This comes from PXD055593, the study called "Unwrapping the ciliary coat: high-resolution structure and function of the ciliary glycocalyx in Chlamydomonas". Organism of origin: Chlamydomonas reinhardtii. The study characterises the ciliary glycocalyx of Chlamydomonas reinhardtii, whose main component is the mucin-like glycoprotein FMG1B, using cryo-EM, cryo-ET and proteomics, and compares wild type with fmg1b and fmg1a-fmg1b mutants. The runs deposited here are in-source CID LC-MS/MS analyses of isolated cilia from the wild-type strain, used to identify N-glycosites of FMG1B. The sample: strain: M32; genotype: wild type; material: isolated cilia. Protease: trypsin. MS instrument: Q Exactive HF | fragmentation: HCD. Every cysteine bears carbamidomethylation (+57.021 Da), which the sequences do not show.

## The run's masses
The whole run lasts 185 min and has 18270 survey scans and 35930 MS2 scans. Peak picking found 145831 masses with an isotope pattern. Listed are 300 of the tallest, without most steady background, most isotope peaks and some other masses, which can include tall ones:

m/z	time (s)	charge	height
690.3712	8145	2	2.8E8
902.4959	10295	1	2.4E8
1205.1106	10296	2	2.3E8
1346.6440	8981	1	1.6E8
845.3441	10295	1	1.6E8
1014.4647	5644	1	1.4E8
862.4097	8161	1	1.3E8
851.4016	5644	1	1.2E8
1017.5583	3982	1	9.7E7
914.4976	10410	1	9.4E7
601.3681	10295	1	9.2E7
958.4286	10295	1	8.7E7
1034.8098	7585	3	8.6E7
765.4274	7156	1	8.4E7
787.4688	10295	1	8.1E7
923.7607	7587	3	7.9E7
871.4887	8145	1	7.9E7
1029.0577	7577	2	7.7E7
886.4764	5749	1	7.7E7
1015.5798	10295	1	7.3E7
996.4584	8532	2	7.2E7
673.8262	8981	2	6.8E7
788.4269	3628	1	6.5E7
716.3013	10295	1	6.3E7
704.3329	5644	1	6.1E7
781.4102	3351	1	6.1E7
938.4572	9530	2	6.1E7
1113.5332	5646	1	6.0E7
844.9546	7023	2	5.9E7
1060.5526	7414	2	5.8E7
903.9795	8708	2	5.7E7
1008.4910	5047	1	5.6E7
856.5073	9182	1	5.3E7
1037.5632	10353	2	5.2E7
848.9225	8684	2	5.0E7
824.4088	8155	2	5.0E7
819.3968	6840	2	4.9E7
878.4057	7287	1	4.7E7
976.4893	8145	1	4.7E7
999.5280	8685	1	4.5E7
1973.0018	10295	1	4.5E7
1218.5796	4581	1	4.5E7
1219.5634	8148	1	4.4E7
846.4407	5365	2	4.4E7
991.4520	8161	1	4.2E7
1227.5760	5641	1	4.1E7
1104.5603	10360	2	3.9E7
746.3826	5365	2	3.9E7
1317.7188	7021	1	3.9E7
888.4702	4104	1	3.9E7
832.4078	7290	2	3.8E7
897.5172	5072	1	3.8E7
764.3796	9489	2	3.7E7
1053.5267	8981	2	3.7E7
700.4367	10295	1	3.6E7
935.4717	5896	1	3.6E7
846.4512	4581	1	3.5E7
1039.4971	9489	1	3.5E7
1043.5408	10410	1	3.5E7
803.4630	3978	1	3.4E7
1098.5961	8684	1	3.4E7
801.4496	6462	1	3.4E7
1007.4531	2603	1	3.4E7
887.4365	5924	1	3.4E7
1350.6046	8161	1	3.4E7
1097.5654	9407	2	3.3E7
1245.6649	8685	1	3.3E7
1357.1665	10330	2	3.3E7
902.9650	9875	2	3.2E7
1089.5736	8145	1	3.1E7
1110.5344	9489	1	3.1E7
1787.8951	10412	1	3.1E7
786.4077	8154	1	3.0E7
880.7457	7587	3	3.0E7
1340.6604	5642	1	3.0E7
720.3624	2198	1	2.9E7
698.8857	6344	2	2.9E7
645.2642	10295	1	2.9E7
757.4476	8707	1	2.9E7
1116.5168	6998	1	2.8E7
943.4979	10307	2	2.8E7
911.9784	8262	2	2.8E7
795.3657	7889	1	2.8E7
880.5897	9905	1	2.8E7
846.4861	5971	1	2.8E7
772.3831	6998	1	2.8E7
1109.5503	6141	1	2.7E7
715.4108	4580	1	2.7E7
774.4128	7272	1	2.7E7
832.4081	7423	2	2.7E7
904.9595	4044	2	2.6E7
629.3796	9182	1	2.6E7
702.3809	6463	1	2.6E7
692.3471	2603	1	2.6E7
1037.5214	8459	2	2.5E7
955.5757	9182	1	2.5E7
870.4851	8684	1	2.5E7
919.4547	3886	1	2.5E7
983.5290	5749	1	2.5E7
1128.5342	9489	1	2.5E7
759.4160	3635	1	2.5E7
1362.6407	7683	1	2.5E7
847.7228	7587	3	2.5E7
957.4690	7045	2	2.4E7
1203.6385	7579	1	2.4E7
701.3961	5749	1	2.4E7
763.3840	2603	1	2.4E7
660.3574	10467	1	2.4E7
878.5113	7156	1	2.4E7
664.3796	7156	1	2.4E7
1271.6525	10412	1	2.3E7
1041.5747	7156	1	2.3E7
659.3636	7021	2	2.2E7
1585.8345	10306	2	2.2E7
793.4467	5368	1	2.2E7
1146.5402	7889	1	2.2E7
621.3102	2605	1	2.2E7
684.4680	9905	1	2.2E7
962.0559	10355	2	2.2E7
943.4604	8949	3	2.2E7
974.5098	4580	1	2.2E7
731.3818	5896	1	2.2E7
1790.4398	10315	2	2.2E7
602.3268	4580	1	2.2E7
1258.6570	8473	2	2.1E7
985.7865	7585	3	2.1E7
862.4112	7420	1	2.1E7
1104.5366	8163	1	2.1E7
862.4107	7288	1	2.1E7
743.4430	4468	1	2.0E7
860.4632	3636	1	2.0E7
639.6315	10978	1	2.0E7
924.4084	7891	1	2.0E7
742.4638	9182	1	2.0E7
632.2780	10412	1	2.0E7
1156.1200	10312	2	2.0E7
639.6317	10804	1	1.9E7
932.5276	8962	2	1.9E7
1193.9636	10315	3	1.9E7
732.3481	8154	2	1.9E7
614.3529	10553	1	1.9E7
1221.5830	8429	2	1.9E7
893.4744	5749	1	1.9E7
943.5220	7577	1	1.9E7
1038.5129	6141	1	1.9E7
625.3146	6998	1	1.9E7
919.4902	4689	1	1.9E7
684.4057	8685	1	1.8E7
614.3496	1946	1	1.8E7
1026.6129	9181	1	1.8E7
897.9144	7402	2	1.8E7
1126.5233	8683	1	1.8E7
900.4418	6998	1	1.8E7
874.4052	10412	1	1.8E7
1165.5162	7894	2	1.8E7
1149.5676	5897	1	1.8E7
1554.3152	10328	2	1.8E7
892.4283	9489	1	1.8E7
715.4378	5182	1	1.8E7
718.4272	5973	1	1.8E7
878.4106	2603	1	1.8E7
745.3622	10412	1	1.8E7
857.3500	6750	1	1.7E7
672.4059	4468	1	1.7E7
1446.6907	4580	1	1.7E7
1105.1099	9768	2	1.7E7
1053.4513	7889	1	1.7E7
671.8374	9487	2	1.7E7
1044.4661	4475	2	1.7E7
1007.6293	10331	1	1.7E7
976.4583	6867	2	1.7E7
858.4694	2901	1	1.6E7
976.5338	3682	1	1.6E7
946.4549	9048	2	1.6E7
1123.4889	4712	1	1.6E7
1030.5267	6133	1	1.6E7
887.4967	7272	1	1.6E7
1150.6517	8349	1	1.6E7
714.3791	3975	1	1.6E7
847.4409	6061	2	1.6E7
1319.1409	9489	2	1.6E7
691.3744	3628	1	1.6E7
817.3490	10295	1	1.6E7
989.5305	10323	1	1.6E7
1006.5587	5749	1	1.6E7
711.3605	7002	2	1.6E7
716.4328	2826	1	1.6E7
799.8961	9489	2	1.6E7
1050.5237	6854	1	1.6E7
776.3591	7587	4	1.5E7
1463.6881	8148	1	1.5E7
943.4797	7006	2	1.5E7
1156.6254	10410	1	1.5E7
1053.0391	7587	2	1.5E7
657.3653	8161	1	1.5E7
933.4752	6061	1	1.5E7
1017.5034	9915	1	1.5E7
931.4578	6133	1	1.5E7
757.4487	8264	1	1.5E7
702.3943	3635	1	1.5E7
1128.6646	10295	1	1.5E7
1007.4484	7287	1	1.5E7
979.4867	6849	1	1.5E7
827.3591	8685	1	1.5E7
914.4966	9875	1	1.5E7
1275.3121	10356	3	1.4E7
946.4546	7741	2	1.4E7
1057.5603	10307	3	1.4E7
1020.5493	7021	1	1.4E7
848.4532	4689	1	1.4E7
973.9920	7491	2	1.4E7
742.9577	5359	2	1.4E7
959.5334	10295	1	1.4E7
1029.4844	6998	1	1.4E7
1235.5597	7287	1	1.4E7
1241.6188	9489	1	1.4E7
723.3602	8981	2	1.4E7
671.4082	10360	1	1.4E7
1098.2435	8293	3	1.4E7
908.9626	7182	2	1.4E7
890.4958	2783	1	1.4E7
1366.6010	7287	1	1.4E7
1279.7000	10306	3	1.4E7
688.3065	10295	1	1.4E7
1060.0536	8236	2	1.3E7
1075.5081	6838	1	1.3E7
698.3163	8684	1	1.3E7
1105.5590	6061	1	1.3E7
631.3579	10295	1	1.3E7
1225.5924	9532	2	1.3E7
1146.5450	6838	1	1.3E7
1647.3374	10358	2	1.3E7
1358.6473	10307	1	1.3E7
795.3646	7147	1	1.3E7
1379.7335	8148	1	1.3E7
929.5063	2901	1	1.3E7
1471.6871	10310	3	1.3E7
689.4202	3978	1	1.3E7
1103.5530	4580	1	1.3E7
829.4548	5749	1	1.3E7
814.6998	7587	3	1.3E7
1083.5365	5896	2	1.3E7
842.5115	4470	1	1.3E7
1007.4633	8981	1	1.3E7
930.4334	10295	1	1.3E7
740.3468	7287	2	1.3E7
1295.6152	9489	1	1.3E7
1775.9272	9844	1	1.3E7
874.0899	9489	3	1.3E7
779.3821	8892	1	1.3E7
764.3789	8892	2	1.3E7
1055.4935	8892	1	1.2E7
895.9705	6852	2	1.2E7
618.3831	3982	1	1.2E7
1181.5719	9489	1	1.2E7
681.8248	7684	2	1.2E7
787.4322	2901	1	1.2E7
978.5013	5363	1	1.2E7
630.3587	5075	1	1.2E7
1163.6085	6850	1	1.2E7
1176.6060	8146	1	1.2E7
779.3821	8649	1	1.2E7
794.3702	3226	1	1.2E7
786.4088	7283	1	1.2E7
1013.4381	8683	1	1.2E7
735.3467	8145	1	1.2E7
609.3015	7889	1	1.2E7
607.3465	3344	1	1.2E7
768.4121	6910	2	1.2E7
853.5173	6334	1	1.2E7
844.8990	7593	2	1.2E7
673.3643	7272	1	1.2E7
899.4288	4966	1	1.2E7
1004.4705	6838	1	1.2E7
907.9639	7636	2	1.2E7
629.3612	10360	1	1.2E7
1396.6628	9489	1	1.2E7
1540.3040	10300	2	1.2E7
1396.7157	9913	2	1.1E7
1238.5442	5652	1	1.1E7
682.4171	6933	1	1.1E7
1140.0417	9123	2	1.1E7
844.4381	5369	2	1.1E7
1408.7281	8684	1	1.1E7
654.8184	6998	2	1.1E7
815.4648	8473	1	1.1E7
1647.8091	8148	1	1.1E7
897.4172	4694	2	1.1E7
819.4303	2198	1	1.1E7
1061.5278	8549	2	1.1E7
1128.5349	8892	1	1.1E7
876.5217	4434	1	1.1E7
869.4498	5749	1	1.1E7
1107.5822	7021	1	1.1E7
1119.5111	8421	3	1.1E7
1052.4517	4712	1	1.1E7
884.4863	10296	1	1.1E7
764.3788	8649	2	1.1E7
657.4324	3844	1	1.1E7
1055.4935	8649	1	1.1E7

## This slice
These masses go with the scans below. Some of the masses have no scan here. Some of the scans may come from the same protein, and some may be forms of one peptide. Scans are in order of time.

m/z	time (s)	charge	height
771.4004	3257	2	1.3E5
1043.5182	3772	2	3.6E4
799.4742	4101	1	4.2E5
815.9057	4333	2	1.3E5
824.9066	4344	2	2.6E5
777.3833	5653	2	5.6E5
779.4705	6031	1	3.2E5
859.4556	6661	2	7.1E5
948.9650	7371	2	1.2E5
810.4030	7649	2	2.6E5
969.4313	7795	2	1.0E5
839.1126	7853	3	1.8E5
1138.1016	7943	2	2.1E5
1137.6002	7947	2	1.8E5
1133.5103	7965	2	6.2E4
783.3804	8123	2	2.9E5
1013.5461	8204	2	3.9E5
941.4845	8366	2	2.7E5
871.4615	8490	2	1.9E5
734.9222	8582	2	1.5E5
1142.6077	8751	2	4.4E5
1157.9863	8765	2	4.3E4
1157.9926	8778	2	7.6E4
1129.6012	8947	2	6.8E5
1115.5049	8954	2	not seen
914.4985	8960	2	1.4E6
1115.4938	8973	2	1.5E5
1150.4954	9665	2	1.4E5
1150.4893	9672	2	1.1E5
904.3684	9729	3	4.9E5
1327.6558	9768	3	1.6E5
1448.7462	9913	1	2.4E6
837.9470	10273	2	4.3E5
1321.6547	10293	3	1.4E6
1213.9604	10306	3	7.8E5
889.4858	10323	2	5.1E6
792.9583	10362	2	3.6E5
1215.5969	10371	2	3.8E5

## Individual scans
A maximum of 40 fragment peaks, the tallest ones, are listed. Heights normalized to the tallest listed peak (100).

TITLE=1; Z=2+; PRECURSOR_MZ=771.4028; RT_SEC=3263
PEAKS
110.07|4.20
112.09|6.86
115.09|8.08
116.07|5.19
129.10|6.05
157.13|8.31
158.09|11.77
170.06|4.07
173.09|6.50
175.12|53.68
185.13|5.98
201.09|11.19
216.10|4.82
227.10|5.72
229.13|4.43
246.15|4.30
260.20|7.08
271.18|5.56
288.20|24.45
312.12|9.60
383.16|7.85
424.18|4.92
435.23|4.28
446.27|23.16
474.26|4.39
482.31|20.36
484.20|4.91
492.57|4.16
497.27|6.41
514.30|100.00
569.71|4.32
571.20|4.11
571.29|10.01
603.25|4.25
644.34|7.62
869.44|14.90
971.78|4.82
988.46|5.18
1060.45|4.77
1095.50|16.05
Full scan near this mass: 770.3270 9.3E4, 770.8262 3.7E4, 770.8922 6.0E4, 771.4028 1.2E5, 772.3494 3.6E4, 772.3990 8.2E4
Fragment assignments: 175.12 y1, 246.15 y2, 446.27 y4, 869.44 y9, 435.23 y9(2+), 185.13 b2, 571.29 b5, 1095.50 b11, 158.09 y1-NH3, 229.13 y2-NH3, 157.13 a2, 424.18 internal-PPGGD, 112.09 imm R-NH3
Proposed peptide: ALDRDTPPGGDVTAR isolated at M+1
Match confidence: fair, 80%
Protein: Cytoplasmic dynein 2 heavy chain 1 (DHC1B, Q9SMH5), if the peptide is right

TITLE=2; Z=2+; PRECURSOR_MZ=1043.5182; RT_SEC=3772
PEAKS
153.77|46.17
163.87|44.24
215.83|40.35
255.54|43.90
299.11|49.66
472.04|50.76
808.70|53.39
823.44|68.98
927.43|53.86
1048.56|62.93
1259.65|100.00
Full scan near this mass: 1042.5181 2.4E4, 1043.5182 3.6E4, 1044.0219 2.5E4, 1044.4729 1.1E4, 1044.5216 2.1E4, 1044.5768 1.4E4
Fragment assignments: 823.44 y8, 1048.56 y11, 1259.65 y13
Proposed peptide: AQPAAEATSPNPGAPPAAQPSR
Match confidence: tentative, 60%
Protein: EF-hand domain-containing protein (CHLRE_16g650750v5, A0A2K3CSU1), if the peptide is right

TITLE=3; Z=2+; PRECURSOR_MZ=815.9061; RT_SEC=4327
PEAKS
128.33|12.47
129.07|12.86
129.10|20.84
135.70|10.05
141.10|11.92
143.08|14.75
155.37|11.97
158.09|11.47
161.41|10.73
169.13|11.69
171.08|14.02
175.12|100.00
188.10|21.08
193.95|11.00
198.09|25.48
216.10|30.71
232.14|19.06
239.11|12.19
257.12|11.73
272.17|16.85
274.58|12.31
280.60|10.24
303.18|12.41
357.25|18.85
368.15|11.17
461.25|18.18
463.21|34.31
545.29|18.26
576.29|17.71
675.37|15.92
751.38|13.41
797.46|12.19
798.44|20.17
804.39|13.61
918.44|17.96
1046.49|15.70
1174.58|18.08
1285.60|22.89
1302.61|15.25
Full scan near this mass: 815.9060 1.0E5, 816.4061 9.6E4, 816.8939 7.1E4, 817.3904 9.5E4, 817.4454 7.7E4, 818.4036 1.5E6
Fragment assignments: 175.12 y1, 232.14 y2, 303.18 y3, 463.21 y4, 576.29 y5, 675.37 y6, 804.39 y7, 918.44 y8, 1046.49 y9, 1174.58 y10, 1302.61 y11, 216.10 b2, 158.09 y1-NH3, 1285.60 y11-NH3, 198.09 b2-H2O, 188.10 a2, 129.07 internal-AG, 257.12 internal-QQ
Proposed peptide: NTLQQQNEVLCAGR
Match confidence: firm, 99%
Protein: Cytoplasmic dynein 2 heavy chain 1 (DHC1B, Q9SMH5)

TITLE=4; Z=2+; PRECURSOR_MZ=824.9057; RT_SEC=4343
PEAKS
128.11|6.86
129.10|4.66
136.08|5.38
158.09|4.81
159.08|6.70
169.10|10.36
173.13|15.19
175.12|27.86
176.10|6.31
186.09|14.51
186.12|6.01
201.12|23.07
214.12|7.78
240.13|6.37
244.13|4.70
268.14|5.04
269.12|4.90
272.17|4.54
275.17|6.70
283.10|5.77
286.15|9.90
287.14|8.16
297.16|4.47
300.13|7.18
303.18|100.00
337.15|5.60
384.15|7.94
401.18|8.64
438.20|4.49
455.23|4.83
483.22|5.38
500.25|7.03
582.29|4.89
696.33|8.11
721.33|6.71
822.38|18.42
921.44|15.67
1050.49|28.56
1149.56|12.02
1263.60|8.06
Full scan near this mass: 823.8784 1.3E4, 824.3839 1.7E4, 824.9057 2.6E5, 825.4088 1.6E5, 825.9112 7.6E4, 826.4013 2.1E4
Fragment assignments: 175.12 y1, 303.18 y2, 721.33 y6, 822.38 y7, 921.44 y8, 1050.49 y9, 1149.56 y10, 1263.60 y11, 696.33 y12(2+), 201.12 b2, 500.25 b5, 158.09 y1-NH3, 286.15 y2-NH3, 401.18 y3-NH3, 240.13 b3-H2O, 483.22 b5-NH3, 582.29 b6-NH3, 173.13 a2, 159.08 internal-TG, 186.09 internal-GQ, 186.12 internal-NV-CO, 214.12 internal-NV, 269.12 internal-TGQ-H2O, 287.14 internal-TGQ, 300.13 internal-GQN
Proposed peptide: VTGQNVEVTTMADQR
Match confidence: firm, 99%
Protein: Cytoplasmic dynein 2 heavy chain 1 (DHC1B, Q9SMH5)

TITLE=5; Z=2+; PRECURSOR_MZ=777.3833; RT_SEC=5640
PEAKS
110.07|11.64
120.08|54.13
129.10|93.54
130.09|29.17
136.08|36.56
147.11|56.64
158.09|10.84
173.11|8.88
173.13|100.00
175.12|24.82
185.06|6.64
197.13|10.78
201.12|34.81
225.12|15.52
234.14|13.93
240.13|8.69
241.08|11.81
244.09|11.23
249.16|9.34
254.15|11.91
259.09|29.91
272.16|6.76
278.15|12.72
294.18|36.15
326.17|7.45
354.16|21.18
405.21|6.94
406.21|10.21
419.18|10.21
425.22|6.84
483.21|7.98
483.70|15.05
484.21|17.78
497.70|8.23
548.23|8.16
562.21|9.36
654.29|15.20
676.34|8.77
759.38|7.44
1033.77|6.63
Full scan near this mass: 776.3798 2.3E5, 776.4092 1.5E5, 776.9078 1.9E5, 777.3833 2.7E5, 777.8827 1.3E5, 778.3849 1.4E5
Fragment assignments: 147.11 y1, 278.15 y2, 425.22 y3, 201.12 b2, 272.16 b3, 129.10 y1-H2O, 130.09 y1-NH3, 254.15 b3-H2O, 173.13 a2, 120.08 imm F
Proposed peptide: TVAEKDQIEDFMK
Match confidence: fair, 70%
Protein: Cytoplasmic dynein 2 heavy chain 1 (DHC1B, Q9SMH5), if the peptide is right

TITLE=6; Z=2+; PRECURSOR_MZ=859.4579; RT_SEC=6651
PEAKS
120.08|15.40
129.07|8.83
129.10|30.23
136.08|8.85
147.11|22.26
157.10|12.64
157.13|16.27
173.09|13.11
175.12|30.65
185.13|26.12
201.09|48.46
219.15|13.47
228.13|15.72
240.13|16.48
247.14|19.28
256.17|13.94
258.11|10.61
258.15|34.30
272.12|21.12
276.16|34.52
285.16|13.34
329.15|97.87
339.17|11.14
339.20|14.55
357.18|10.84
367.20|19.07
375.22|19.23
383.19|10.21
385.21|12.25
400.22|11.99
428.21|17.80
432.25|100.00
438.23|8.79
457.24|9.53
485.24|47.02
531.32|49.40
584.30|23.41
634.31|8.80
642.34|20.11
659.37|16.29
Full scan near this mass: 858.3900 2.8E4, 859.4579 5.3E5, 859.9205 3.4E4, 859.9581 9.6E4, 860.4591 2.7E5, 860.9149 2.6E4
Fragment assignments: 147.11 y1, 276.16 y2, 634.31 y6, 185.13 b2, 385.21 b4, 129.10 y1-H2O, 258.15 y2-H2O, 367.20 b4-H2O, 438.23 b5-H2O, 157.13 a2
Proposed peptide: LAEAAVTVDTLSAEAEK
Match confidence: good, 90%
Protein: Cytoplasmic dynein 2 heavy chain 1 (DHC1B, Q9SMH5)

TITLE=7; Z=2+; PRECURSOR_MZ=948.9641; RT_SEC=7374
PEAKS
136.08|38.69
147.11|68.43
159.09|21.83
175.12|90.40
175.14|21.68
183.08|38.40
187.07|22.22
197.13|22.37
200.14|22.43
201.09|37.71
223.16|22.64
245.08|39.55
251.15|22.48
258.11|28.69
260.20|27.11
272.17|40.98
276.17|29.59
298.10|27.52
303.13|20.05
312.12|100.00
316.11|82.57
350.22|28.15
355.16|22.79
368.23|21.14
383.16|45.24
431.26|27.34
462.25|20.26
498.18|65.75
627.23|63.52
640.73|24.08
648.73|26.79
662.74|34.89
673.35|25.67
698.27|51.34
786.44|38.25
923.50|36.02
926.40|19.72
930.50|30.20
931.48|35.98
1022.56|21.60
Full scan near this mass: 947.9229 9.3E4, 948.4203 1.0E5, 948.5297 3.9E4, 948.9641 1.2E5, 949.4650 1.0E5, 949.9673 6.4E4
Fragment assignments: 147.11 y1, 260.20 y2, 183.08 b2, 312.12 b3, 383.16 b4, 498.18 b5, 627.23 b6, 698.27 b7, 673.35 y6-CH4SO, 786.44 y7-CH4SO, 923.50 y8-CH4SO, 355.16 a4, 298.10 internal-EAD-H2O, 316.11 internal-EAD, 350.22 internal-LVH
Proposed peptide: [Gln->pyro-Glu]-QAEADEALVHIQDSM[Oxidation]LK
Match confidence: firm, 98%
Protein: Cytoplasmic dynein 2 heavy chain 1 (DHC1B, Q9SMH5)

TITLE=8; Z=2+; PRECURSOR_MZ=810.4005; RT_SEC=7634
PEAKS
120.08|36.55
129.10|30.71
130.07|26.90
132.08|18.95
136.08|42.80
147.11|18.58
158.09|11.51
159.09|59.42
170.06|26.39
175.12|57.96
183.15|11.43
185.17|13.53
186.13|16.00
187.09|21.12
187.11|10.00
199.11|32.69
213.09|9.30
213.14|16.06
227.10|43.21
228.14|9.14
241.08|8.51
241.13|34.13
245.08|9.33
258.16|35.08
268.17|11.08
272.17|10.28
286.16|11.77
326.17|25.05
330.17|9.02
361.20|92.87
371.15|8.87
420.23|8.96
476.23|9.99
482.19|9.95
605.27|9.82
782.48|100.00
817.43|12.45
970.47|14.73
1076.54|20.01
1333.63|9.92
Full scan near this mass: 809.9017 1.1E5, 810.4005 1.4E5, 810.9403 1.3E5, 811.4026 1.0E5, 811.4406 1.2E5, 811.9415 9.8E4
Fragment assignments: 175.12 y1, 361.20 y2, 476.23 y3, 605.27 y4, 817.43 y6, 1076.54 y9, 1333.63 y11, 286.16 b2, 158.09 y1-NH3, 258.16 a2, 159.09 imm W
Proposed peptide: WVQESTALVEDWR isolated at M+1
Match confidence: firm, 99%
Protein: Cytoplasmic dynein 2 heavy chain 1 (DHC1B, Q9SMH5)

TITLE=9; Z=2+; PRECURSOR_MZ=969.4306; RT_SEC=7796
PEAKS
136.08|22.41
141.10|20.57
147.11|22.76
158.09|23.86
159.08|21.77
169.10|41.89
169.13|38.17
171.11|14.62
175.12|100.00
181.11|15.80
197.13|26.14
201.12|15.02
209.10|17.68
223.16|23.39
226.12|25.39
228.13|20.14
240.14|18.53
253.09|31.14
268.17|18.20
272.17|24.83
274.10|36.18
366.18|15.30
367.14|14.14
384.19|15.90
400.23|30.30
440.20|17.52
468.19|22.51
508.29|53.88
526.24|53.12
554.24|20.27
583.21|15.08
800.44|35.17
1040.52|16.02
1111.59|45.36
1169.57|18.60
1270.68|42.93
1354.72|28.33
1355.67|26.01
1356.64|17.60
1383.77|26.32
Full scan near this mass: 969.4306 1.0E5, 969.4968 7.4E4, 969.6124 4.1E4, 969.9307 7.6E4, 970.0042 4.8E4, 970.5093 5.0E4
Fragment assignments: 175.12 y1, 508.29 y4, 1040.52 y10, 1169.57 y11, 274.10 b3, 468.19 b5, 583.21 b6, 158.09 y1-NH3, 367.14 internal-GGHD, 136.08 imm Y
Proposed peptide: DTGGHDWEGAAFADAYVR
Match confidence: good, 90%
Protein: Cytoplasmic dynein 2 heavy chain 1 (DHC1B, Q9SMH5)

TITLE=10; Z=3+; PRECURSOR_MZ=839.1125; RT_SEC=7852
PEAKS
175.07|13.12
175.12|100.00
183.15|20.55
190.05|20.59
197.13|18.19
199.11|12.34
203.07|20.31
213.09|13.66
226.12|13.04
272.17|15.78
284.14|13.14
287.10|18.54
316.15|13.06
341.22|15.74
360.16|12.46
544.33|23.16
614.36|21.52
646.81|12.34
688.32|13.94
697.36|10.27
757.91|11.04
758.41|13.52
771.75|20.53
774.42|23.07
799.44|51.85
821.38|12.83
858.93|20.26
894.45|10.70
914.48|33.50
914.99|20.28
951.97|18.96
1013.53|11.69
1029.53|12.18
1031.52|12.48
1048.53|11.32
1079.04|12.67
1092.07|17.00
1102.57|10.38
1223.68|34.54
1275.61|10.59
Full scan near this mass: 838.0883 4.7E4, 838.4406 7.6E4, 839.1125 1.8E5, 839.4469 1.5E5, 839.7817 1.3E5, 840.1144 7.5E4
Fragment assignments: 175.12 y1, 614.36 y6, 799.44 y8, 914.48 y9, 1013.53 y10, 1223.68 y12, 771.75 y21(3+), 203.07 b2, 316.15 b3, 688.32 b6, 646.81 b11(2+), 858.93 b15(2+), 894.45 b16(2+), 1079.04 b20(2+), 1092.07 y20-NH3(2+), 1275.61 b11-NH3, 175.07 a2, 199.11 internal-PT
Proposed peptide: SDLSERPGFFRPIVDANPTGIAR
Match confidence: firm, 99%
Protein: Cytoplasmic dynein 2 heavy chain 1 (DHC1B, Q9SMH5)

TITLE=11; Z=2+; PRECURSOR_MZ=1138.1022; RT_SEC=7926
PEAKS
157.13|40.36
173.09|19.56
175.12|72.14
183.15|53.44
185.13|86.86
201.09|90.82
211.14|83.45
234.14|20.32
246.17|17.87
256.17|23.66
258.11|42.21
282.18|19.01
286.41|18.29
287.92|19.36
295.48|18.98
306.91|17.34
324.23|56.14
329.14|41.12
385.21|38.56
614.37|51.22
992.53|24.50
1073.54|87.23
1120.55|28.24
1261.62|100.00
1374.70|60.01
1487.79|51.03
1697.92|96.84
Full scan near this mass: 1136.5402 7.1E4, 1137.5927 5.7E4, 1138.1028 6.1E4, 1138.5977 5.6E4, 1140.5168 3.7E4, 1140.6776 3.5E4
Fragment assignments: 175.12 y1, 614.37 y6, 185.13 b2, 256.17 b3, 385.21 b4, 1261.62 y12-CH4SO, 1374.70 y13-CH4SO, 1487.79 y14-CH4SO, 1697.92 y16-CH4SO, 157.13 a2, 324.23 internal-PIL, 329.14 internal-AEQ
Proposed peptide: ALAEQPILLGEM[Oxidation]SYQPTAAVR isolated at M+1
Match confidence: good, 90%
Protein: Intraflagellar transport protein 22 (FAP9, A8HME3)

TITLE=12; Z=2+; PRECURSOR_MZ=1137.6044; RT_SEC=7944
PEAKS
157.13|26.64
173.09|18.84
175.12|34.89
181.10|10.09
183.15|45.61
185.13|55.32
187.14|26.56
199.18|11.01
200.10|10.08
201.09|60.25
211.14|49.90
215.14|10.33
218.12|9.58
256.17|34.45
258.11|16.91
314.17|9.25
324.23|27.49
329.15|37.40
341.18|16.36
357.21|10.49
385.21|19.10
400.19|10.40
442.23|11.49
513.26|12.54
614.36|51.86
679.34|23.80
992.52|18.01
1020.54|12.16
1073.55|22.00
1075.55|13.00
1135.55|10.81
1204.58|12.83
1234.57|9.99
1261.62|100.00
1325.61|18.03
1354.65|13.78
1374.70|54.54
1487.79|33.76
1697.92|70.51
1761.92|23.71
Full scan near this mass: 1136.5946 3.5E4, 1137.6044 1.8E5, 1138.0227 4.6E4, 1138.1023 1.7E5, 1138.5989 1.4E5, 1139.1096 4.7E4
Fragment assignments: 175.12 y1, 614.36 y6, 992.52 y9, 1325.61 y12, 1761.92 y16, 185.13 b2, 256.17 b3, 385.21 b4, 513.26 b5, 1075.55 y10-CH4SO, 1261.62 y12-CH4SO, 1374.70 y13-CH4SO, 1487.79 y14-CH4SO, 1697.92 y16-CH4SO, 157.13 a2, 357.21 a4, 314.17 internal-LAE, 324.23 internal-PIL, 329.15 internal-AEQ, 341.18 internal-PTAA, 442.23 internal-LAEQ
Proposed peptide: ALAEQPILLGEM[Oxidation]SYQPTAAVR
Match confidence: good, 90%
Protein: Intraflagellar transport protein 22 (FAP9, A8HME3)

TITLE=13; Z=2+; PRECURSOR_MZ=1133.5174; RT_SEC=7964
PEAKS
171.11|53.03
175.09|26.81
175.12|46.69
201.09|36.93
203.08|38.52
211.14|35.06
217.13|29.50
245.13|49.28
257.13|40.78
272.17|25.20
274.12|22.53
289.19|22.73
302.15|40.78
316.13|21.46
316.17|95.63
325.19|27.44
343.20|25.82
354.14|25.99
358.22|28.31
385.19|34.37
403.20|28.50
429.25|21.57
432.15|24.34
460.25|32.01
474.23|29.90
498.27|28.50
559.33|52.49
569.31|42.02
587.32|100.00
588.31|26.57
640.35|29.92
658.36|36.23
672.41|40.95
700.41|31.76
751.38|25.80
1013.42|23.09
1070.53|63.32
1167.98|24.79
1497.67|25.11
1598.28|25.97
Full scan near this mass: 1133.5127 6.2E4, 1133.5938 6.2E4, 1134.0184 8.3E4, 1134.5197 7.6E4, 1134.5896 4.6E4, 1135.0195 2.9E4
Fragment assignments: 289.19 y3, 460.25 y5, 588.31 y6, 751.38 y7, 171.11 b2, 302.15 b3, 272.17 y3-NH3
Proposed peptide: VAMAEATFDYTWEYQGNAAK
Match confidence: good, 90%
Protein: Cytoplasmic dynein 2 heavy chain 1 (DHC1B, Q9SMH5)

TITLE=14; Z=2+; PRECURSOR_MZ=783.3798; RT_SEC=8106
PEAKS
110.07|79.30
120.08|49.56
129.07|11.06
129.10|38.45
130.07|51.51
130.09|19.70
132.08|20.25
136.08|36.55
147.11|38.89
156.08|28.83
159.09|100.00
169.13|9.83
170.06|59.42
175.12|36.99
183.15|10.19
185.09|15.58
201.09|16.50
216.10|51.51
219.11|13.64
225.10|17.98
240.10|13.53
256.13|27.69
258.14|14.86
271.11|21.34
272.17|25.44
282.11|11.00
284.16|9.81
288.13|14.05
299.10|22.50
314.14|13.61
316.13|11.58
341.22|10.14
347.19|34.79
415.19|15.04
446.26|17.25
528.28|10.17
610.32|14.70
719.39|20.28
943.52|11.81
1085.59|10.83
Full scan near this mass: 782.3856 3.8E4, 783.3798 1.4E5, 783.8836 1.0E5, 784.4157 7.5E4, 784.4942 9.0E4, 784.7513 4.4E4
Fragment assignments: 147.11 y1, 347.19 y3, 446.26 y4, 316.13 b2, 129.10 y1-H2O, 130.09 y1-NH3, 258.14 y2-H2O, 288.13 a2, 120.08 imm F, 159.09 imm W
Proposed peptide: WEQDTFAELVAEK
Match confidence: good, 85%
Protein: Cytoplasmic dynein 2 heavy chain 1 (DHC1B, Q9SMH5)

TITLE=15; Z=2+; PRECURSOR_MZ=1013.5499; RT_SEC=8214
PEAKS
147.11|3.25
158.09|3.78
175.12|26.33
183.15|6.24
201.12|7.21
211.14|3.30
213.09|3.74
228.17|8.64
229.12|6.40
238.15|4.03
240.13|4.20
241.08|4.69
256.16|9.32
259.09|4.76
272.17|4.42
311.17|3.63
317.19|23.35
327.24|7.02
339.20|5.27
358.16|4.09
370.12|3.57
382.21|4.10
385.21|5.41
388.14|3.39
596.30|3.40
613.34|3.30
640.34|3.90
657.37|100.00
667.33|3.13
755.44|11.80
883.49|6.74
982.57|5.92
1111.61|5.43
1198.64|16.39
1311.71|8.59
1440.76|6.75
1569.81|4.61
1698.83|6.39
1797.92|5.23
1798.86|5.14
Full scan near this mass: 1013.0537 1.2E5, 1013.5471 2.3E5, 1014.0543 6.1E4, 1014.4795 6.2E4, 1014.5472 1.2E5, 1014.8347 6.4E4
Fragment assignments: 175.12 y1, 317.19 y3, 755.44 y7, 883.49 y8, 982.57 y9, 1111.61 y10, 1198.64 y11, 1311.71 y12, 1440.76 y13, 1569.81 y14, 1698.83 y15, 1797.92 y16, 228.17 b2, 327.24 b3, 158.09 y1-NH3, 211.14 b2-NH3, 201.12 internal-LS, 229.12 internal-VE, 241.08 internal-EE-H2O, 259.09 internal-EE, 339.20 internal-QPL, 358.16 internal-VEE, 370.12 internal-EEE-H2O, 388.14 internal-EEE
Proposed peptide: VKVEEELSEVQPLIDAAR isolated at M+1
Match confidence: firm, 99%
Protein: Cytoplasmic dynein 2 heavy chain 1 (DHC1B, Q9SMH5)

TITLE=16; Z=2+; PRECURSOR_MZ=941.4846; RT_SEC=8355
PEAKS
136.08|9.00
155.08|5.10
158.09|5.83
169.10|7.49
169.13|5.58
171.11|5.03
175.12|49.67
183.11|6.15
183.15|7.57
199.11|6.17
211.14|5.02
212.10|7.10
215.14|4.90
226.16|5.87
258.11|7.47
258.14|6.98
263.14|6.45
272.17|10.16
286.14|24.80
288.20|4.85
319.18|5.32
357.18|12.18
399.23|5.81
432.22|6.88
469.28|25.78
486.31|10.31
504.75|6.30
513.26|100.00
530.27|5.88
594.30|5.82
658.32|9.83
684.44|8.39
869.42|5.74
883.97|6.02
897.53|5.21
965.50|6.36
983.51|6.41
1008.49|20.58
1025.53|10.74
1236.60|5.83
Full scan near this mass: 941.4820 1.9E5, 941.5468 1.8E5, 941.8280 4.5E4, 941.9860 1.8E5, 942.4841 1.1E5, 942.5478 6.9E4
Fragment assignments: 175.12 y1, 432.22 y3, 658.32 y5, 1025.53 y8, 513.26 y8(2+), 883.97 y15(2+), 286.14 b3, 399.23 b4, 530.27 b5, 158.09 y1-NH3, 1008.49 y8-NH3, 504.75 y8-NH3(2+), 1236.60 y10-NH3, 258.14 a3, 171.11 internal-GL, 212.10 internal-PN, 258.11 internal-EQ, 594.30 internal-PNRPE
Proposed peptide: DGLLMVIDPNRPEQER
Match confidence: firm, 99%
Protein: Intraflagellar transport protein 22 (FAP9, A8HME3)

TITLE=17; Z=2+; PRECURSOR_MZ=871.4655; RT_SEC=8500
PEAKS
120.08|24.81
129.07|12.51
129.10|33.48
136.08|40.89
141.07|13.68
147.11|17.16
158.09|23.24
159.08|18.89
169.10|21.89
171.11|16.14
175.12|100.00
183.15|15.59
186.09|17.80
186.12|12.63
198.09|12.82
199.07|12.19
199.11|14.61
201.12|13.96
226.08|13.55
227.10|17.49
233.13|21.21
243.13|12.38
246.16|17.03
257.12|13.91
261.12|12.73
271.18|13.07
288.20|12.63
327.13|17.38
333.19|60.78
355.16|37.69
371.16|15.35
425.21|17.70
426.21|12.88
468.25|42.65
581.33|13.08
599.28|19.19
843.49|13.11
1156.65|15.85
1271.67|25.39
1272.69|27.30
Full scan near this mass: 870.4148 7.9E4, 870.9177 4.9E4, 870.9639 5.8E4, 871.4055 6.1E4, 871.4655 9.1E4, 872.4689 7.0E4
Fragment assignments: 175.12 y1, 288.20 y2, 843.49 y7, 1156.65 y10, 1271.67 y11, 129.07 b2, 257.12 b3, 371.16 b4, 158.09 y1-NH3, 271.18 y2-NH3
Proposed peptide: AGQNVDAEIEAEIIIR isolated at M+1
Match confidence: firm, 99%
Protein: Cytoplasmic dynein 2 heavy chain 1 (DHC1B, Q9SMH5)

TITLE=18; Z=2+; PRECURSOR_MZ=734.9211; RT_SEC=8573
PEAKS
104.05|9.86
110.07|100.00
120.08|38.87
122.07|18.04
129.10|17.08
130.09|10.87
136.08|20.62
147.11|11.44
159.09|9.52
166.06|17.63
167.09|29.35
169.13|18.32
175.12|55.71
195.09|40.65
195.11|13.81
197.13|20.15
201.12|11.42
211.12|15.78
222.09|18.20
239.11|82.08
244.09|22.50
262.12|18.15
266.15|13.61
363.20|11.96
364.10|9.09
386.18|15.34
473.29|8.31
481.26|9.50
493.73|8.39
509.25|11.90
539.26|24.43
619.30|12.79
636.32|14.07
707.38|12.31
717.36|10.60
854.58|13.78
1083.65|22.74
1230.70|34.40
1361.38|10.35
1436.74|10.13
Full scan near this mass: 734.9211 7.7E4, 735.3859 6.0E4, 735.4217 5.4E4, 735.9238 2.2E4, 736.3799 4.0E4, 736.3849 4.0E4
Fragment assignments: 175.12 y1, 854.58 y7, 1083.65 y9, 1230.70 y10, 239.11 b2, 386.18 b3, 211.12 a2, 244.09 internal-DQ, 262.12 internal-FN, 110.07 imm H, 120.08 imm F
Proposed peptide: THFNDQLVLLLR
Match confidence: good, 90%
Protein: Cytoplasmic dynein 2 heavy chain 1 (DHC1B, Q9SMH5)

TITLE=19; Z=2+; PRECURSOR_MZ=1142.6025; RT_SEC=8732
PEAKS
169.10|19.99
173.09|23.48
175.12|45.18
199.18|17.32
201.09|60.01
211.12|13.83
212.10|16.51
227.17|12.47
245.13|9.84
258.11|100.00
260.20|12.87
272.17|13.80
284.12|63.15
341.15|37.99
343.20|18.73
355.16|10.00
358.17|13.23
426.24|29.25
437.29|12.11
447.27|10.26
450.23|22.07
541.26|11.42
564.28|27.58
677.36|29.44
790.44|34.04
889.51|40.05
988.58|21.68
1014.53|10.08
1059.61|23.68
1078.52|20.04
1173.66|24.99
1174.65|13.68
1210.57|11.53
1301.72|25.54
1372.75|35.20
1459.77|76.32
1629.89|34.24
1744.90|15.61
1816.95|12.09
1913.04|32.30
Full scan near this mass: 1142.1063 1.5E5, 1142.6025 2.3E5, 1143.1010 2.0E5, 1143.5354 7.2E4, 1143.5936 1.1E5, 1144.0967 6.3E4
Fragment assignments: 175.12 y1, 450.23 y4, 564.28 y5, 677.36 y6, 790.44 y7, 889.51 y8, 988.58 y9, 1059.61 y10, 1173.66 y11, 1301.72 y12, 1372.75 y13, 1459.77 y14, 1629.89 y16, 1744.90 y17, 201.09 b2, 258.11 b3, 245.13 y2-NH3, 1816.95 b19-NH3, 173.09 a2, 169.10 internal-PA, 199.18 internal-IL-CO, 227.17 internal-IL, 284.12 internal-PAD, 341.15 internal-PADG, 541.26 internal-PADGLS
Proposed peptide: AEGLPADGLSAQNAVVILNSTSR isolated at M+1
Match confidence: firm, 99%
Protein: Cytoplasmic dynein 2 heavy chain 1 (DHC1B, Q9SMH5)

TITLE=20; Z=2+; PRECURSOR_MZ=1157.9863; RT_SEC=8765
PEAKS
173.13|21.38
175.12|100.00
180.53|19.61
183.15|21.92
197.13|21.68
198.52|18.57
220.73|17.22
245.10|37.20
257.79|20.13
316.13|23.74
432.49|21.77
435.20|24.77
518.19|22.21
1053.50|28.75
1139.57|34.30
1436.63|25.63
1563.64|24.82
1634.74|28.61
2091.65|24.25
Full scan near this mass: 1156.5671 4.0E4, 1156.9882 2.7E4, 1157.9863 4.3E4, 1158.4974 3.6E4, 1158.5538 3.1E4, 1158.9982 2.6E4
Fragment assignments: 175.12 y1, 1053.50 y9, 1634.74 y14, 518.19 b5, 316.13 internal-PM[Oxidation]A
Proposed peptide: DSPM[Oxidation]AYASYMEAPLYMTSDR
Match confidence: tentative, 60%
Protein: Cytoplasmic dynein 2 heavy chain 1 (DHC1B, Q9SMH5), if the peptide is right

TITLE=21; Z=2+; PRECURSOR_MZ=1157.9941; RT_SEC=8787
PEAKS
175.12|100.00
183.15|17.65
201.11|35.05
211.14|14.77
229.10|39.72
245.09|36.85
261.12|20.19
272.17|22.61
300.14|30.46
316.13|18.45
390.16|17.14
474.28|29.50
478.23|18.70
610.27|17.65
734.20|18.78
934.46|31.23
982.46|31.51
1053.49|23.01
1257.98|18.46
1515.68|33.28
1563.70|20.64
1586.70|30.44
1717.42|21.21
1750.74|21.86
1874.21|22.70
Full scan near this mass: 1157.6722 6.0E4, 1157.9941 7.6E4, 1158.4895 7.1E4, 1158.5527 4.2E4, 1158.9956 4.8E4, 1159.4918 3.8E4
Fragment assignments: 175.12 y1, 478.23 y4, 982.46 y8, 1053.49 y9, 1563.70 y13, 316.13 internal-PM[Oxidation]A
Proposed peptide: DSPM[Oxidation]AYASYMEAPLYMTSDR
Match confidence: fair, 80%
Lower-ranked matches: DSPMAYASYM[Oxidation]EAPLYMTSDR, speculative, 10%
Protein: Cytoplasmic dynein 2 heavy chain 1 (DHC1B, Q9SMH5)

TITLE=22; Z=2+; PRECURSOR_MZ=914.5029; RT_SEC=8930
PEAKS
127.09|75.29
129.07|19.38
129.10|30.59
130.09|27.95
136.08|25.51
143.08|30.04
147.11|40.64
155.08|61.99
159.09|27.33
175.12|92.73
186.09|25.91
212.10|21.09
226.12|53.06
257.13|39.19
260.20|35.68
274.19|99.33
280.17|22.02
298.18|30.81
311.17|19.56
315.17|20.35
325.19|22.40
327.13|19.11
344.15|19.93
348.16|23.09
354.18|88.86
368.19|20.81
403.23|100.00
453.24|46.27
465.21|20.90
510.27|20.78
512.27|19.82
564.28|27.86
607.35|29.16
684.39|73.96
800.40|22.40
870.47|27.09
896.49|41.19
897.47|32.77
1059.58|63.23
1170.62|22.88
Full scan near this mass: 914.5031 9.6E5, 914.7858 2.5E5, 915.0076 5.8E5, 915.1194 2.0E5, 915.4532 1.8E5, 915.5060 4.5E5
Fragment assignments: 147.11 y1, 260.20 y2, 607.35 y5, 1059.58 y9, 143.08 b2, 129.10 y1-H2O, 130.09 y1-NH3, 1170.62 y10-NH3, 870.47 y17-NH3(2+), 510.27 b7-H2O
Proposed peptide: AAAGGSLIQPQQVFAEIK
Match confidence: good, 90%
Protein: Cytoplasmic dynein 2 heavy chain 1 (DHC1B, Q9SMH5)

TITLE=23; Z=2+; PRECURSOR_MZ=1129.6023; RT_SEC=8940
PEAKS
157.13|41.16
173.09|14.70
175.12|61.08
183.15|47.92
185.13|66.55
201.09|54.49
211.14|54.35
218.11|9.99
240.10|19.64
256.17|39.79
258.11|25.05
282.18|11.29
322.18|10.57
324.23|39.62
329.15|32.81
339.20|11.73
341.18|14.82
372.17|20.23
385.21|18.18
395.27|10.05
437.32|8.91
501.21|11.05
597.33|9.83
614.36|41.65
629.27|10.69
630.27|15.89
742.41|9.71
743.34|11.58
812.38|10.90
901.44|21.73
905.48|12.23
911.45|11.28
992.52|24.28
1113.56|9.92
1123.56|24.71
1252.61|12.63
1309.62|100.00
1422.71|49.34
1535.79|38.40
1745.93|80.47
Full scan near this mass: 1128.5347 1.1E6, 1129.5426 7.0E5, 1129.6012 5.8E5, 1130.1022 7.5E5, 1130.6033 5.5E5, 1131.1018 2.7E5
Compared with scan 12, this peptide measures about 16.00 Da lighter. Recurring here: that scan's b2, b3, b4, y1, y6 and y9. Shifted by that mass: scan 12's y12 to 1309.62, y16 to 1745.93.
Fragment assignments: 175.12 y1, 614.36 y6, 742.41 y7, 905.48 y8, 992.52 y9, 1123.56 y10, 1252.61 y11, 1309.62 y12, 1422.71 y13, 1535.79 y14, 1745.93 y16, 185.13 b2, 256.17 b3, 385.21 b4, 597.33 y6-NH3, 157.13 a2, 173.09 internal-TA, 183.15 internal-PI-CO, 201.09 internal-AE, 211.14 internal-PI, 240.10 internal-EQ-H2O, 258.11 internal-EQ, 324.23 internal-PIL, 329.15 internal-AEQ, 339.20 internal-QPI, 341.18 internal-PTAA, 437.32 internal-PILL
Proposed peptide: ALAEQPILLGEMSYQPTAAVR
Match confidence: firm, 99%
Protein: Intraflagellar transport protein 22 (FAP9, A8HME3)

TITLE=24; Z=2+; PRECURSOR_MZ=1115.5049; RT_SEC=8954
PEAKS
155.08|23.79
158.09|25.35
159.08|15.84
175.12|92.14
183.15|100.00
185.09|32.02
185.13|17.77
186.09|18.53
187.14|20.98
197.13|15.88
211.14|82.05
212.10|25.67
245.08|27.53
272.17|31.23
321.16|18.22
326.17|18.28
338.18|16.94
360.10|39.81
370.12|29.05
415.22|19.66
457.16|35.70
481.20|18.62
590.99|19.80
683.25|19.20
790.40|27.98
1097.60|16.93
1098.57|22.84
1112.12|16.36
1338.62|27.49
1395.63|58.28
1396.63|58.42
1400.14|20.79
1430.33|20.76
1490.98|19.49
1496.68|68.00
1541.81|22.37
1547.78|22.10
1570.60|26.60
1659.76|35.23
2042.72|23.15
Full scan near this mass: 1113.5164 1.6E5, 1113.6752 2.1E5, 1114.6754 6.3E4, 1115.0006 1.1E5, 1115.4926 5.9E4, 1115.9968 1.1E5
Fragment assignments: 175.12 y1, 338.18 y2, 790.40 y6, 1338.62 y11, 1395.63 y12, 1496.68 y13, 1659.76 y14, 245.08 b2, 360.10 b3, 457.16 b4, 158.09 y1-NH3, 321.16 y2-NH3, 326.17 internal-DPL, 1396.63 y12+i
Proposed peptide: DEDPLYTGPSNSYAFFSYR isolated at M+1
Match confidence: firm, 99%
Protein: Cytoplasmic dynein 2 heavy chain 1 (DHC1B, Q9SMH5)

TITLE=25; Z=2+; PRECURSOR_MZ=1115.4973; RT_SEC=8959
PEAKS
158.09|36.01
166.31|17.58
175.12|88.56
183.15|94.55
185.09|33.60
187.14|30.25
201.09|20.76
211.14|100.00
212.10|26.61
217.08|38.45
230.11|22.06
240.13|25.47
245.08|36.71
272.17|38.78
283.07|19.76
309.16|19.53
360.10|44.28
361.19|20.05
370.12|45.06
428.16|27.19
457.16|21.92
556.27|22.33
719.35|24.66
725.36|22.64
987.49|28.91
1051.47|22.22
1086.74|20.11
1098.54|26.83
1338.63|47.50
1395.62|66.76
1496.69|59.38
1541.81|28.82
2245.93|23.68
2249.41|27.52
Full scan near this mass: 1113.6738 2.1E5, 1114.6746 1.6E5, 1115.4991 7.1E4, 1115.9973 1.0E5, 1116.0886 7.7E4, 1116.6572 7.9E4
Fragment assignments: 175.12 y1, 719.35 y5, 1338.63 y11, 1496.69 y13, 245.08 b2, 360.10 b3, 457.16 b4, 158.09 y1-NH3, 217.08 a2
Proposed peptide: DEDPLYTGPSNSYAFFSYR isolated at M+1
Match confidence: good, 90%
Protein: Cytoplasmic dynein 2 heavy chain 1 (DHC1B, Q9SMH5)

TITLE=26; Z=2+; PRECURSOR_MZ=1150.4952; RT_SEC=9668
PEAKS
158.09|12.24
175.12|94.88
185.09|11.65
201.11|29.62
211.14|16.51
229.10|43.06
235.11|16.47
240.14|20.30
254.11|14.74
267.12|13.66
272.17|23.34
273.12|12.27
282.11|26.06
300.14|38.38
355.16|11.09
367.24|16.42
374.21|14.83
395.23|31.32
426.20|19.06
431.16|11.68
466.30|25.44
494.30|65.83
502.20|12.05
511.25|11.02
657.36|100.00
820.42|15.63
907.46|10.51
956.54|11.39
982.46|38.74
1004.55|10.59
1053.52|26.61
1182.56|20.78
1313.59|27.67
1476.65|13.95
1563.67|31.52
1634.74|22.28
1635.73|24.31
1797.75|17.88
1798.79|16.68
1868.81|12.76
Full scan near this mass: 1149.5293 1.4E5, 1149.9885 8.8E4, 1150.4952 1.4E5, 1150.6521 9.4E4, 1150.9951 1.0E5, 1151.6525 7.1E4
Fragment assignments: 175.12 y1, 982.46 y8, 1053.52 y9, 1182.56 y10, 1313.59 y11, 1476.65 y12, 1563.67 y13, 1634.74 y14, 1797.75 y15, 1868.81 y16, 431.16 b4, 502.20 b5, 158.09 y1-NH3, 273.12 y2-NH3, 282.11 b3-H2O, 374.21 internal-PLY, 1635.73 y14+i
Proposed peptide: DSPMAYASYMEAPLYMTSDR isolated at M+1
Match confidence: firm, 99%
Protein: Cytoplasmic dynein 2 heavy chain 1 (DHC1B, Q9SMH5)

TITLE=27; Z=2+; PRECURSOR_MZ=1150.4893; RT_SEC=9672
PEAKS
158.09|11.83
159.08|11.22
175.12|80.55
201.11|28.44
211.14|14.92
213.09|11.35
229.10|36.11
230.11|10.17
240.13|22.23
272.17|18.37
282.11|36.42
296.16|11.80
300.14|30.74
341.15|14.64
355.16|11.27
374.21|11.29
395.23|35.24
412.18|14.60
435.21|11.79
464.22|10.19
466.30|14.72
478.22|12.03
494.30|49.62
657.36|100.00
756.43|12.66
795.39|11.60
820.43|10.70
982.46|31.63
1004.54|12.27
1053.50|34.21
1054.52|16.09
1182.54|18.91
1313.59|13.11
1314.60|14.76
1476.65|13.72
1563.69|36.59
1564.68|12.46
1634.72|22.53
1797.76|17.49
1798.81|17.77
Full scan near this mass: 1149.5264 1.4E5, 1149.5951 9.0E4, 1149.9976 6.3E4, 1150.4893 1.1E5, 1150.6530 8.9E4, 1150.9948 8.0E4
Fragment assignments: 175.12 y1, 478.22 y4, 982.46 y8, 1053.50 y9, 1182.54 y10, 1313.59 y11, 1476.65 y12, 1563.69 y13, 1634.72 y14, 1797.76 y15, 158.09 y1-NH3, 282.11 b3-H2O, 300.14 internal-PMA, 374.21 internal-PLY, 1314.60 y11+i
Proposed peptide: DSPMAYASYMEAPLYMTSDR isolated at M+1
Match confidence: firm, 99%
Protein: Cytoplasmic dynein 2 heavy chain 1 (DHC1B, Q9SMH5)

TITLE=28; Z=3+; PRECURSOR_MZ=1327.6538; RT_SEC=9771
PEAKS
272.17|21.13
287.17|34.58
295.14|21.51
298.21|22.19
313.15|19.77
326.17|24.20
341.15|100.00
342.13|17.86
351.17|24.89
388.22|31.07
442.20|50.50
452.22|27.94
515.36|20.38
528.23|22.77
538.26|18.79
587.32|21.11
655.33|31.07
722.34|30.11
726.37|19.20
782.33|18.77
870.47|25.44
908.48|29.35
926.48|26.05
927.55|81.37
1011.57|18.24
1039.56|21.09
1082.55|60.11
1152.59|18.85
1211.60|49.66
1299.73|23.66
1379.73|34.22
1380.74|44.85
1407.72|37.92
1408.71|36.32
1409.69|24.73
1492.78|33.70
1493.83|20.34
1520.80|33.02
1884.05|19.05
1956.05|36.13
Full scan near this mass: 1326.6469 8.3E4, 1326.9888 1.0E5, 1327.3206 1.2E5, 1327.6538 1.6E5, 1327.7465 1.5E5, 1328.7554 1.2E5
Fragment assignments: 351.17 y3, 452.22 y4, 298.21 b3, 870.47 b8, 1082.55 b10, 1211.60 b11, 1407.72 b13, 1520.80 b14, 287.17 y3-CH4SO, 388.22 y4-CH4SO, 587.32 y6-CH4SO, 1379.73 a13, 295.14 internal-PSQ-H2O, 313.15 internal-PSQ, 326.17 internal-EPV, 341.15 internal-PGAD, 342.13 internal-PDE, 442.20 internal-PSQE, 538.26 internal-PDEPV, 1380.74 a13+i
Proposed peptide: ALIEGETRPDEPVLFITTPGADPSQELSEYAAQTM[Oxidation]GK isolated at M+3
Match confidence: fair, 65%
Lower-ranked matches: ALIEGETRPDEPVLFITTPGADPSQ[Deamidated]ELSEYAAQTM[Oxidation]GK isolated at M+2, speculative, 10%; ALIEGETRPDEPVLFITTPGADPSQELSEYAAQ[Deamidated]TM[Oxidation]GK isolated at M+2, speculative, 10%
Protein: Cytoplasmic dynein 2 heavy chain 1 (DHC1B, Q9SMH5)

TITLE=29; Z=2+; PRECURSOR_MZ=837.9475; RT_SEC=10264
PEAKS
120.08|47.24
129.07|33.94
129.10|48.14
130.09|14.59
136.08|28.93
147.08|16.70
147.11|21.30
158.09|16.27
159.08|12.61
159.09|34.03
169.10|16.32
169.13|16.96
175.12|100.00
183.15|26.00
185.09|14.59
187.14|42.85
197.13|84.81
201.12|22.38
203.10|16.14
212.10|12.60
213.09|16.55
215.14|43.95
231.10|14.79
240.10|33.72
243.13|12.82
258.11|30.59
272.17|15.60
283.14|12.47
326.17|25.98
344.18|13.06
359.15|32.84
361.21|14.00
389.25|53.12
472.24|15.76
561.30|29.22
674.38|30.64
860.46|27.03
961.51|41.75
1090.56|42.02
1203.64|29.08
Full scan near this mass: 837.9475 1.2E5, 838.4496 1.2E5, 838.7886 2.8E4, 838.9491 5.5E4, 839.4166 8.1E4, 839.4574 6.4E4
Fragment assignments: 175.12 y1, 389.25 y3, 561.30 y5, 674.38 y6, 860.46 y7, 961.51 y8, 1090.56 y9, 1203.64 y10, 215.14 b2, 344.18 b3, 472.24 b4, 158.09 y1-NH3, 197.13 b2-H2O, 326.17 b3-H2O, 187.14 a2, 203.10 internal-TE-CO, 213.09 internal-TE-H2O, 231.10 internal-TE, 240.10 internal-EQ-H2O, 243.13 internal-IE, 258.11 internal-EQ, 359.15 internal-TEQ, 159.09 imm W
Proposed peptide: ITEQIETWLGDLTR
Match confidence: firm, 99%
Protein: Cytoplasmic dynein 2 heavy chain 1 (DHC1B, Q9SMH5)

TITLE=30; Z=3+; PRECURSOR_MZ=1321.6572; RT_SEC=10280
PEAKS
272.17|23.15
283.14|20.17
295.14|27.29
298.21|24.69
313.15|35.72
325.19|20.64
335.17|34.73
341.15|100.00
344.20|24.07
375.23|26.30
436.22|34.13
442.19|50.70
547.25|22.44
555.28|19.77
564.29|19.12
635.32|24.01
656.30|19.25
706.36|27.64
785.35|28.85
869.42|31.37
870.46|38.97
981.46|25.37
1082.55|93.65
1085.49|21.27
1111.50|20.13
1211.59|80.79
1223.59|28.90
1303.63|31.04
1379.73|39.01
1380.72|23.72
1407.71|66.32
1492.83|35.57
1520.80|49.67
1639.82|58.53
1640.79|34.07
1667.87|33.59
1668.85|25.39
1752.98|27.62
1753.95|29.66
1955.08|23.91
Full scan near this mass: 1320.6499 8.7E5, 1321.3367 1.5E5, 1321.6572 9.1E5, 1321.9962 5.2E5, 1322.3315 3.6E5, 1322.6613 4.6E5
Fragment assignments: 335.17 y3, 436.22 y4, 564.29 y5, 635.32 y6, 706.36 y7, 869.42 y8, 1085.49 y10, 298.21 b3, 870.46 b8, 1082.55 b10, 1211.59 b11, 1407.71 b13, 1520.80 b14, 1667.87 b15, 547.25 y5-NH3, 981.46 y19-H2O(2+), 295.14 internal-PSQ-H2O, 313.15 internal-PSQ, 341.15 internal-PGAD, 442.19 internal-PSQE, 555.28 internal-PSQEL
Proposed peptide: ALIEGETRPDEPVLFITTPGADPSQELSEYAAQTMGK isolated at M+1
Match confidence: good, 85%
Protein: Cytoplasmic dynein 2 heavy chain 1 (DHC1B, Q9SMH5)

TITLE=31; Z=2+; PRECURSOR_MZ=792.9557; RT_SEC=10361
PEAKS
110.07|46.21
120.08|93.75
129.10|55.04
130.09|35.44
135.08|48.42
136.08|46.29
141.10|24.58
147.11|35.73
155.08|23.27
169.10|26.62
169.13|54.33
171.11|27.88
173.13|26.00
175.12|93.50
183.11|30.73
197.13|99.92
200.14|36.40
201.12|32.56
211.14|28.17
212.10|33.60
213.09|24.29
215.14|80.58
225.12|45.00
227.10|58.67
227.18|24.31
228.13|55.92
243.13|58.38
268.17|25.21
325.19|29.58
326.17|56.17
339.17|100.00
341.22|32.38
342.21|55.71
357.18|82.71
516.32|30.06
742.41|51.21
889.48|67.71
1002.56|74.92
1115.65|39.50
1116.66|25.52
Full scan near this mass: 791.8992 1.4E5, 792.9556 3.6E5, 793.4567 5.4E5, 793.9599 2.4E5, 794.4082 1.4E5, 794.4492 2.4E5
Fragment assignments: 175.12 y1, 516.32 y4, 742.41 y6, 889.48 y7, 1002.56 y8, 1115.65 y9, 243.13 b2, 357.18 b3, 225.12 b2-H2O, 339.17 b3-H2O, 215.14 a2, 200.14 internal-LN-CO, 227.10 internal-PE, 227.18 internal-LL, 228.13 internal-LN, 326.17 internal-PEV, 341.22 internal-LNL, 120.08 imm F
Proposed peptide: ELNLLLFPEVLER
Match confidence: firm, 99%
Protein: Cytoplasmic dynein 2 heavy chain 1 (DHC1B, Q9SMH5)

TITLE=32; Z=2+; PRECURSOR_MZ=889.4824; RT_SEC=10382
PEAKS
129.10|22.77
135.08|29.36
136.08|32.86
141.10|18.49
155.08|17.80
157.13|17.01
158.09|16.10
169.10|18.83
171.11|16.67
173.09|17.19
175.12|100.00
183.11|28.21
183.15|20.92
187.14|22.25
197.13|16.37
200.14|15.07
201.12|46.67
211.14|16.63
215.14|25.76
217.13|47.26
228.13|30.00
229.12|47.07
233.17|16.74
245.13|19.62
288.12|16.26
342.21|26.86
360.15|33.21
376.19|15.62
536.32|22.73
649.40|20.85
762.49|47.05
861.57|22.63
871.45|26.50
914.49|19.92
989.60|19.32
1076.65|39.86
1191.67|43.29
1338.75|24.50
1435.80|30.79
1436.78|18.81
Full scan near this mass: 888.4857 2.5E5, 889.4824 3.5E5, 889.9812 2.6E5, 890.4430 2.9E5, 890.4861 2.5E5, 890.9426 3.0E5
Fragment assignments: 175.12 y1, 536.32 y4, 649.40 y5, 762.49 y6, 1076.65 y9, 1191.67 y10, 1338.75 y11, 1435.80 y12, 229.12 b2, 158.09 y1-NH3, 201.12 a2, 187.14 internal-LT-CO, 197.13 internal-LT-H2O, 200.14 internal-QV-CO, 215.14 internal-LT, 217.13 internal-PF-CO, 228.13 internal-QV, 245.13 internal-PF, 360.15 internal-PFD
Proposed peptide: LDNPFDSQVLLTFLR
Match confidence: firm, 99%
Protein: Cytoplasmic dynein 2 heavy chain 1 (DHC1B, Q9SMH5)

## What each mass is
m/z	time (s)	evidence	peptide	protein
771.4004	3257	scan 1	ALDRDTPPGGDVTAR isolated at M+1 (uncertain)	DHC1B, if the peptide is right
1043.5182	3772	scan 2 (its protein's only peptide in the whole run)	AQPAAEATSPNPGAPPAAQPSR (uncertain)	EF-hand domain-containing protein (A0A2K3CSU1), if the peptide is right (rests on one peptide)
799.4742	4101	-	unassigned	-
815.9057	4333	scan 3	NTLQQQNEVLCAGR	DHC1B
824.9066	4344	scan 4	VTGQNVEVTTMADQR	DHC1B
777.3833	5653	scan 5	TVAEKDQIEDFMK (uncertain)	DHC1B, if the peptide is right
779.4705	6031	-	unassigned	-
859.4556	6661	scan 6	LAEAAVTVDTLSAEAEK	DHC1B
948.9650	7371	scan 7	[Gln->pyro-Glu]-QAEADEALVHIQDSM[Oxidation]LK	DHC1B
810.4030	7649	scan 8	WVQESTALVEDWR isolated at M+1	DHC1B
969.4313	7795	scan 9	DTGGHDWEGAAFADAYVR	DHC1B
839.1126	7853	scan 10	SDLSERPGFFRPIVDANPTGIAR	DHC1B
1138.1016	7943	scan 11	ALAEQPILLGEM[Oxidation]SYQPTAAVR isolated at M+1	FAP9
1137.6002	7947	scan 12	ALAEQPILLGEM[Oxidation]SYQPTAAVR	FAP9
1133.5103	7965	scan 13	VAMAEATFDYTWEYQGNAAK	DHC1B
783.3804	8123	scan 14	WEQDTFAELVAEK	DHC1B
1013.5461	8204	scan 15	VKVEEELSEVQPLIDAAR isolated at M+1	DHC1B
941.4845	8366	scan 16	DGLLMVIDPNRPEQER	FAP9
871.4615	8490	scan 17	AGQNVDAEIEAEIIIR isolated at M+1	DHC1B
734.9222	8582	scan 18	THFNDQLVLLLR	DHC1B
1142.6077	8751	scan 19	AEGLPADGLSAQNAVVILNSTSR isolated at M+1	DHC1B
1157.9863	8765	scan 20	DSPM[Oxidation]AYASYMEAPLYMTSDR (uncertain)	DHC1B, if the peptide is right
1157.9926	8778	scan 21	DSPM[Oxidation]AYASYMEAPLYMTSDR (site uncertain)	DHC1B
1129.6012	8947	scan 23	ALAEQPILLGEMSYQPTAAVR	FAP9
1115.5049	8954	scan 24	DEDPLYTGPSNSYAFFSYR isolated at M+1	DHC1B
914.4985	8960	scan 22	AAAGGSLIQPQQVFAEIK	DHC1B
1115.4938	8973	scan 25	DEDPLYTGPSNSYAFFSYR isolated at M+1	DHC1B
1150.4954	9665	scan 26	DSPMAYASYMEAPLYMTSDR isolated at M+1	DHC1B
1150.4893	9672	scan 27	DSPMAYASYMEAPLYMTSDR isolated at M+1	DHC1B
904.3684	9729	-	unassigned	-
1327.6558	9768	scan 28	ALIEGETRPDEPVLFITTPGADPSQELSEYAAQTM[Oxidation]GK isolated at M+3 (uncertain)	DHC1B
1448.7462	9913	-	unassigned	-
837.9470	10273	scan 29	ITEQIETWLGDLTR	DHC1B
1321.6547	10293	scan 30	ALIEGETRPDEPVLFITTPGADPSQELSEYAAQTMGK isolated at M+1	DHC1B
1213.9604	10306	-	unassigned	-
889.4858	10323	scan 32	LDNPFDSQVLLTFLR	DHC1B
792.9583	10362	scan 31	ELNLLLFPEVLER	DHC1B
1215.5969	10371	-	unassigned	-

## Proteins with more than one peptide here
- Scans 3, 4, 6, 7, 8, 9, 10, 13, 14, 15, 17, 18, 19, 21, 22, 24, 25, 26, 27, 28, 29, 30, 31 and 32: 20 peptides of Cytoplasmic dynein 2 heavy chain 1 (DHC1B, Q9SMH5). These scans cover residues 319-331, 335-352, 455-472, 628-639, 871-893, 1555-1568, 1572-1585, 1696-1715, 1940-1955, 2626-2638, 2648-2660, 2780-2798, 2920-2936, 2945-2961, 2988-3005, 3271-3293, 3314-3328, 3723-3759, 3943-3957 and 4284-4303 of its 4334 residues. Scans 1, 5 and 20 may belong here too.
- Scans 11, 12, 16 and 23: 2 peptides of Intraflagellar transport protein 22 (FAP9, A8HME3). These scans cover residues 24-44 and 82-97 of its 192 residues.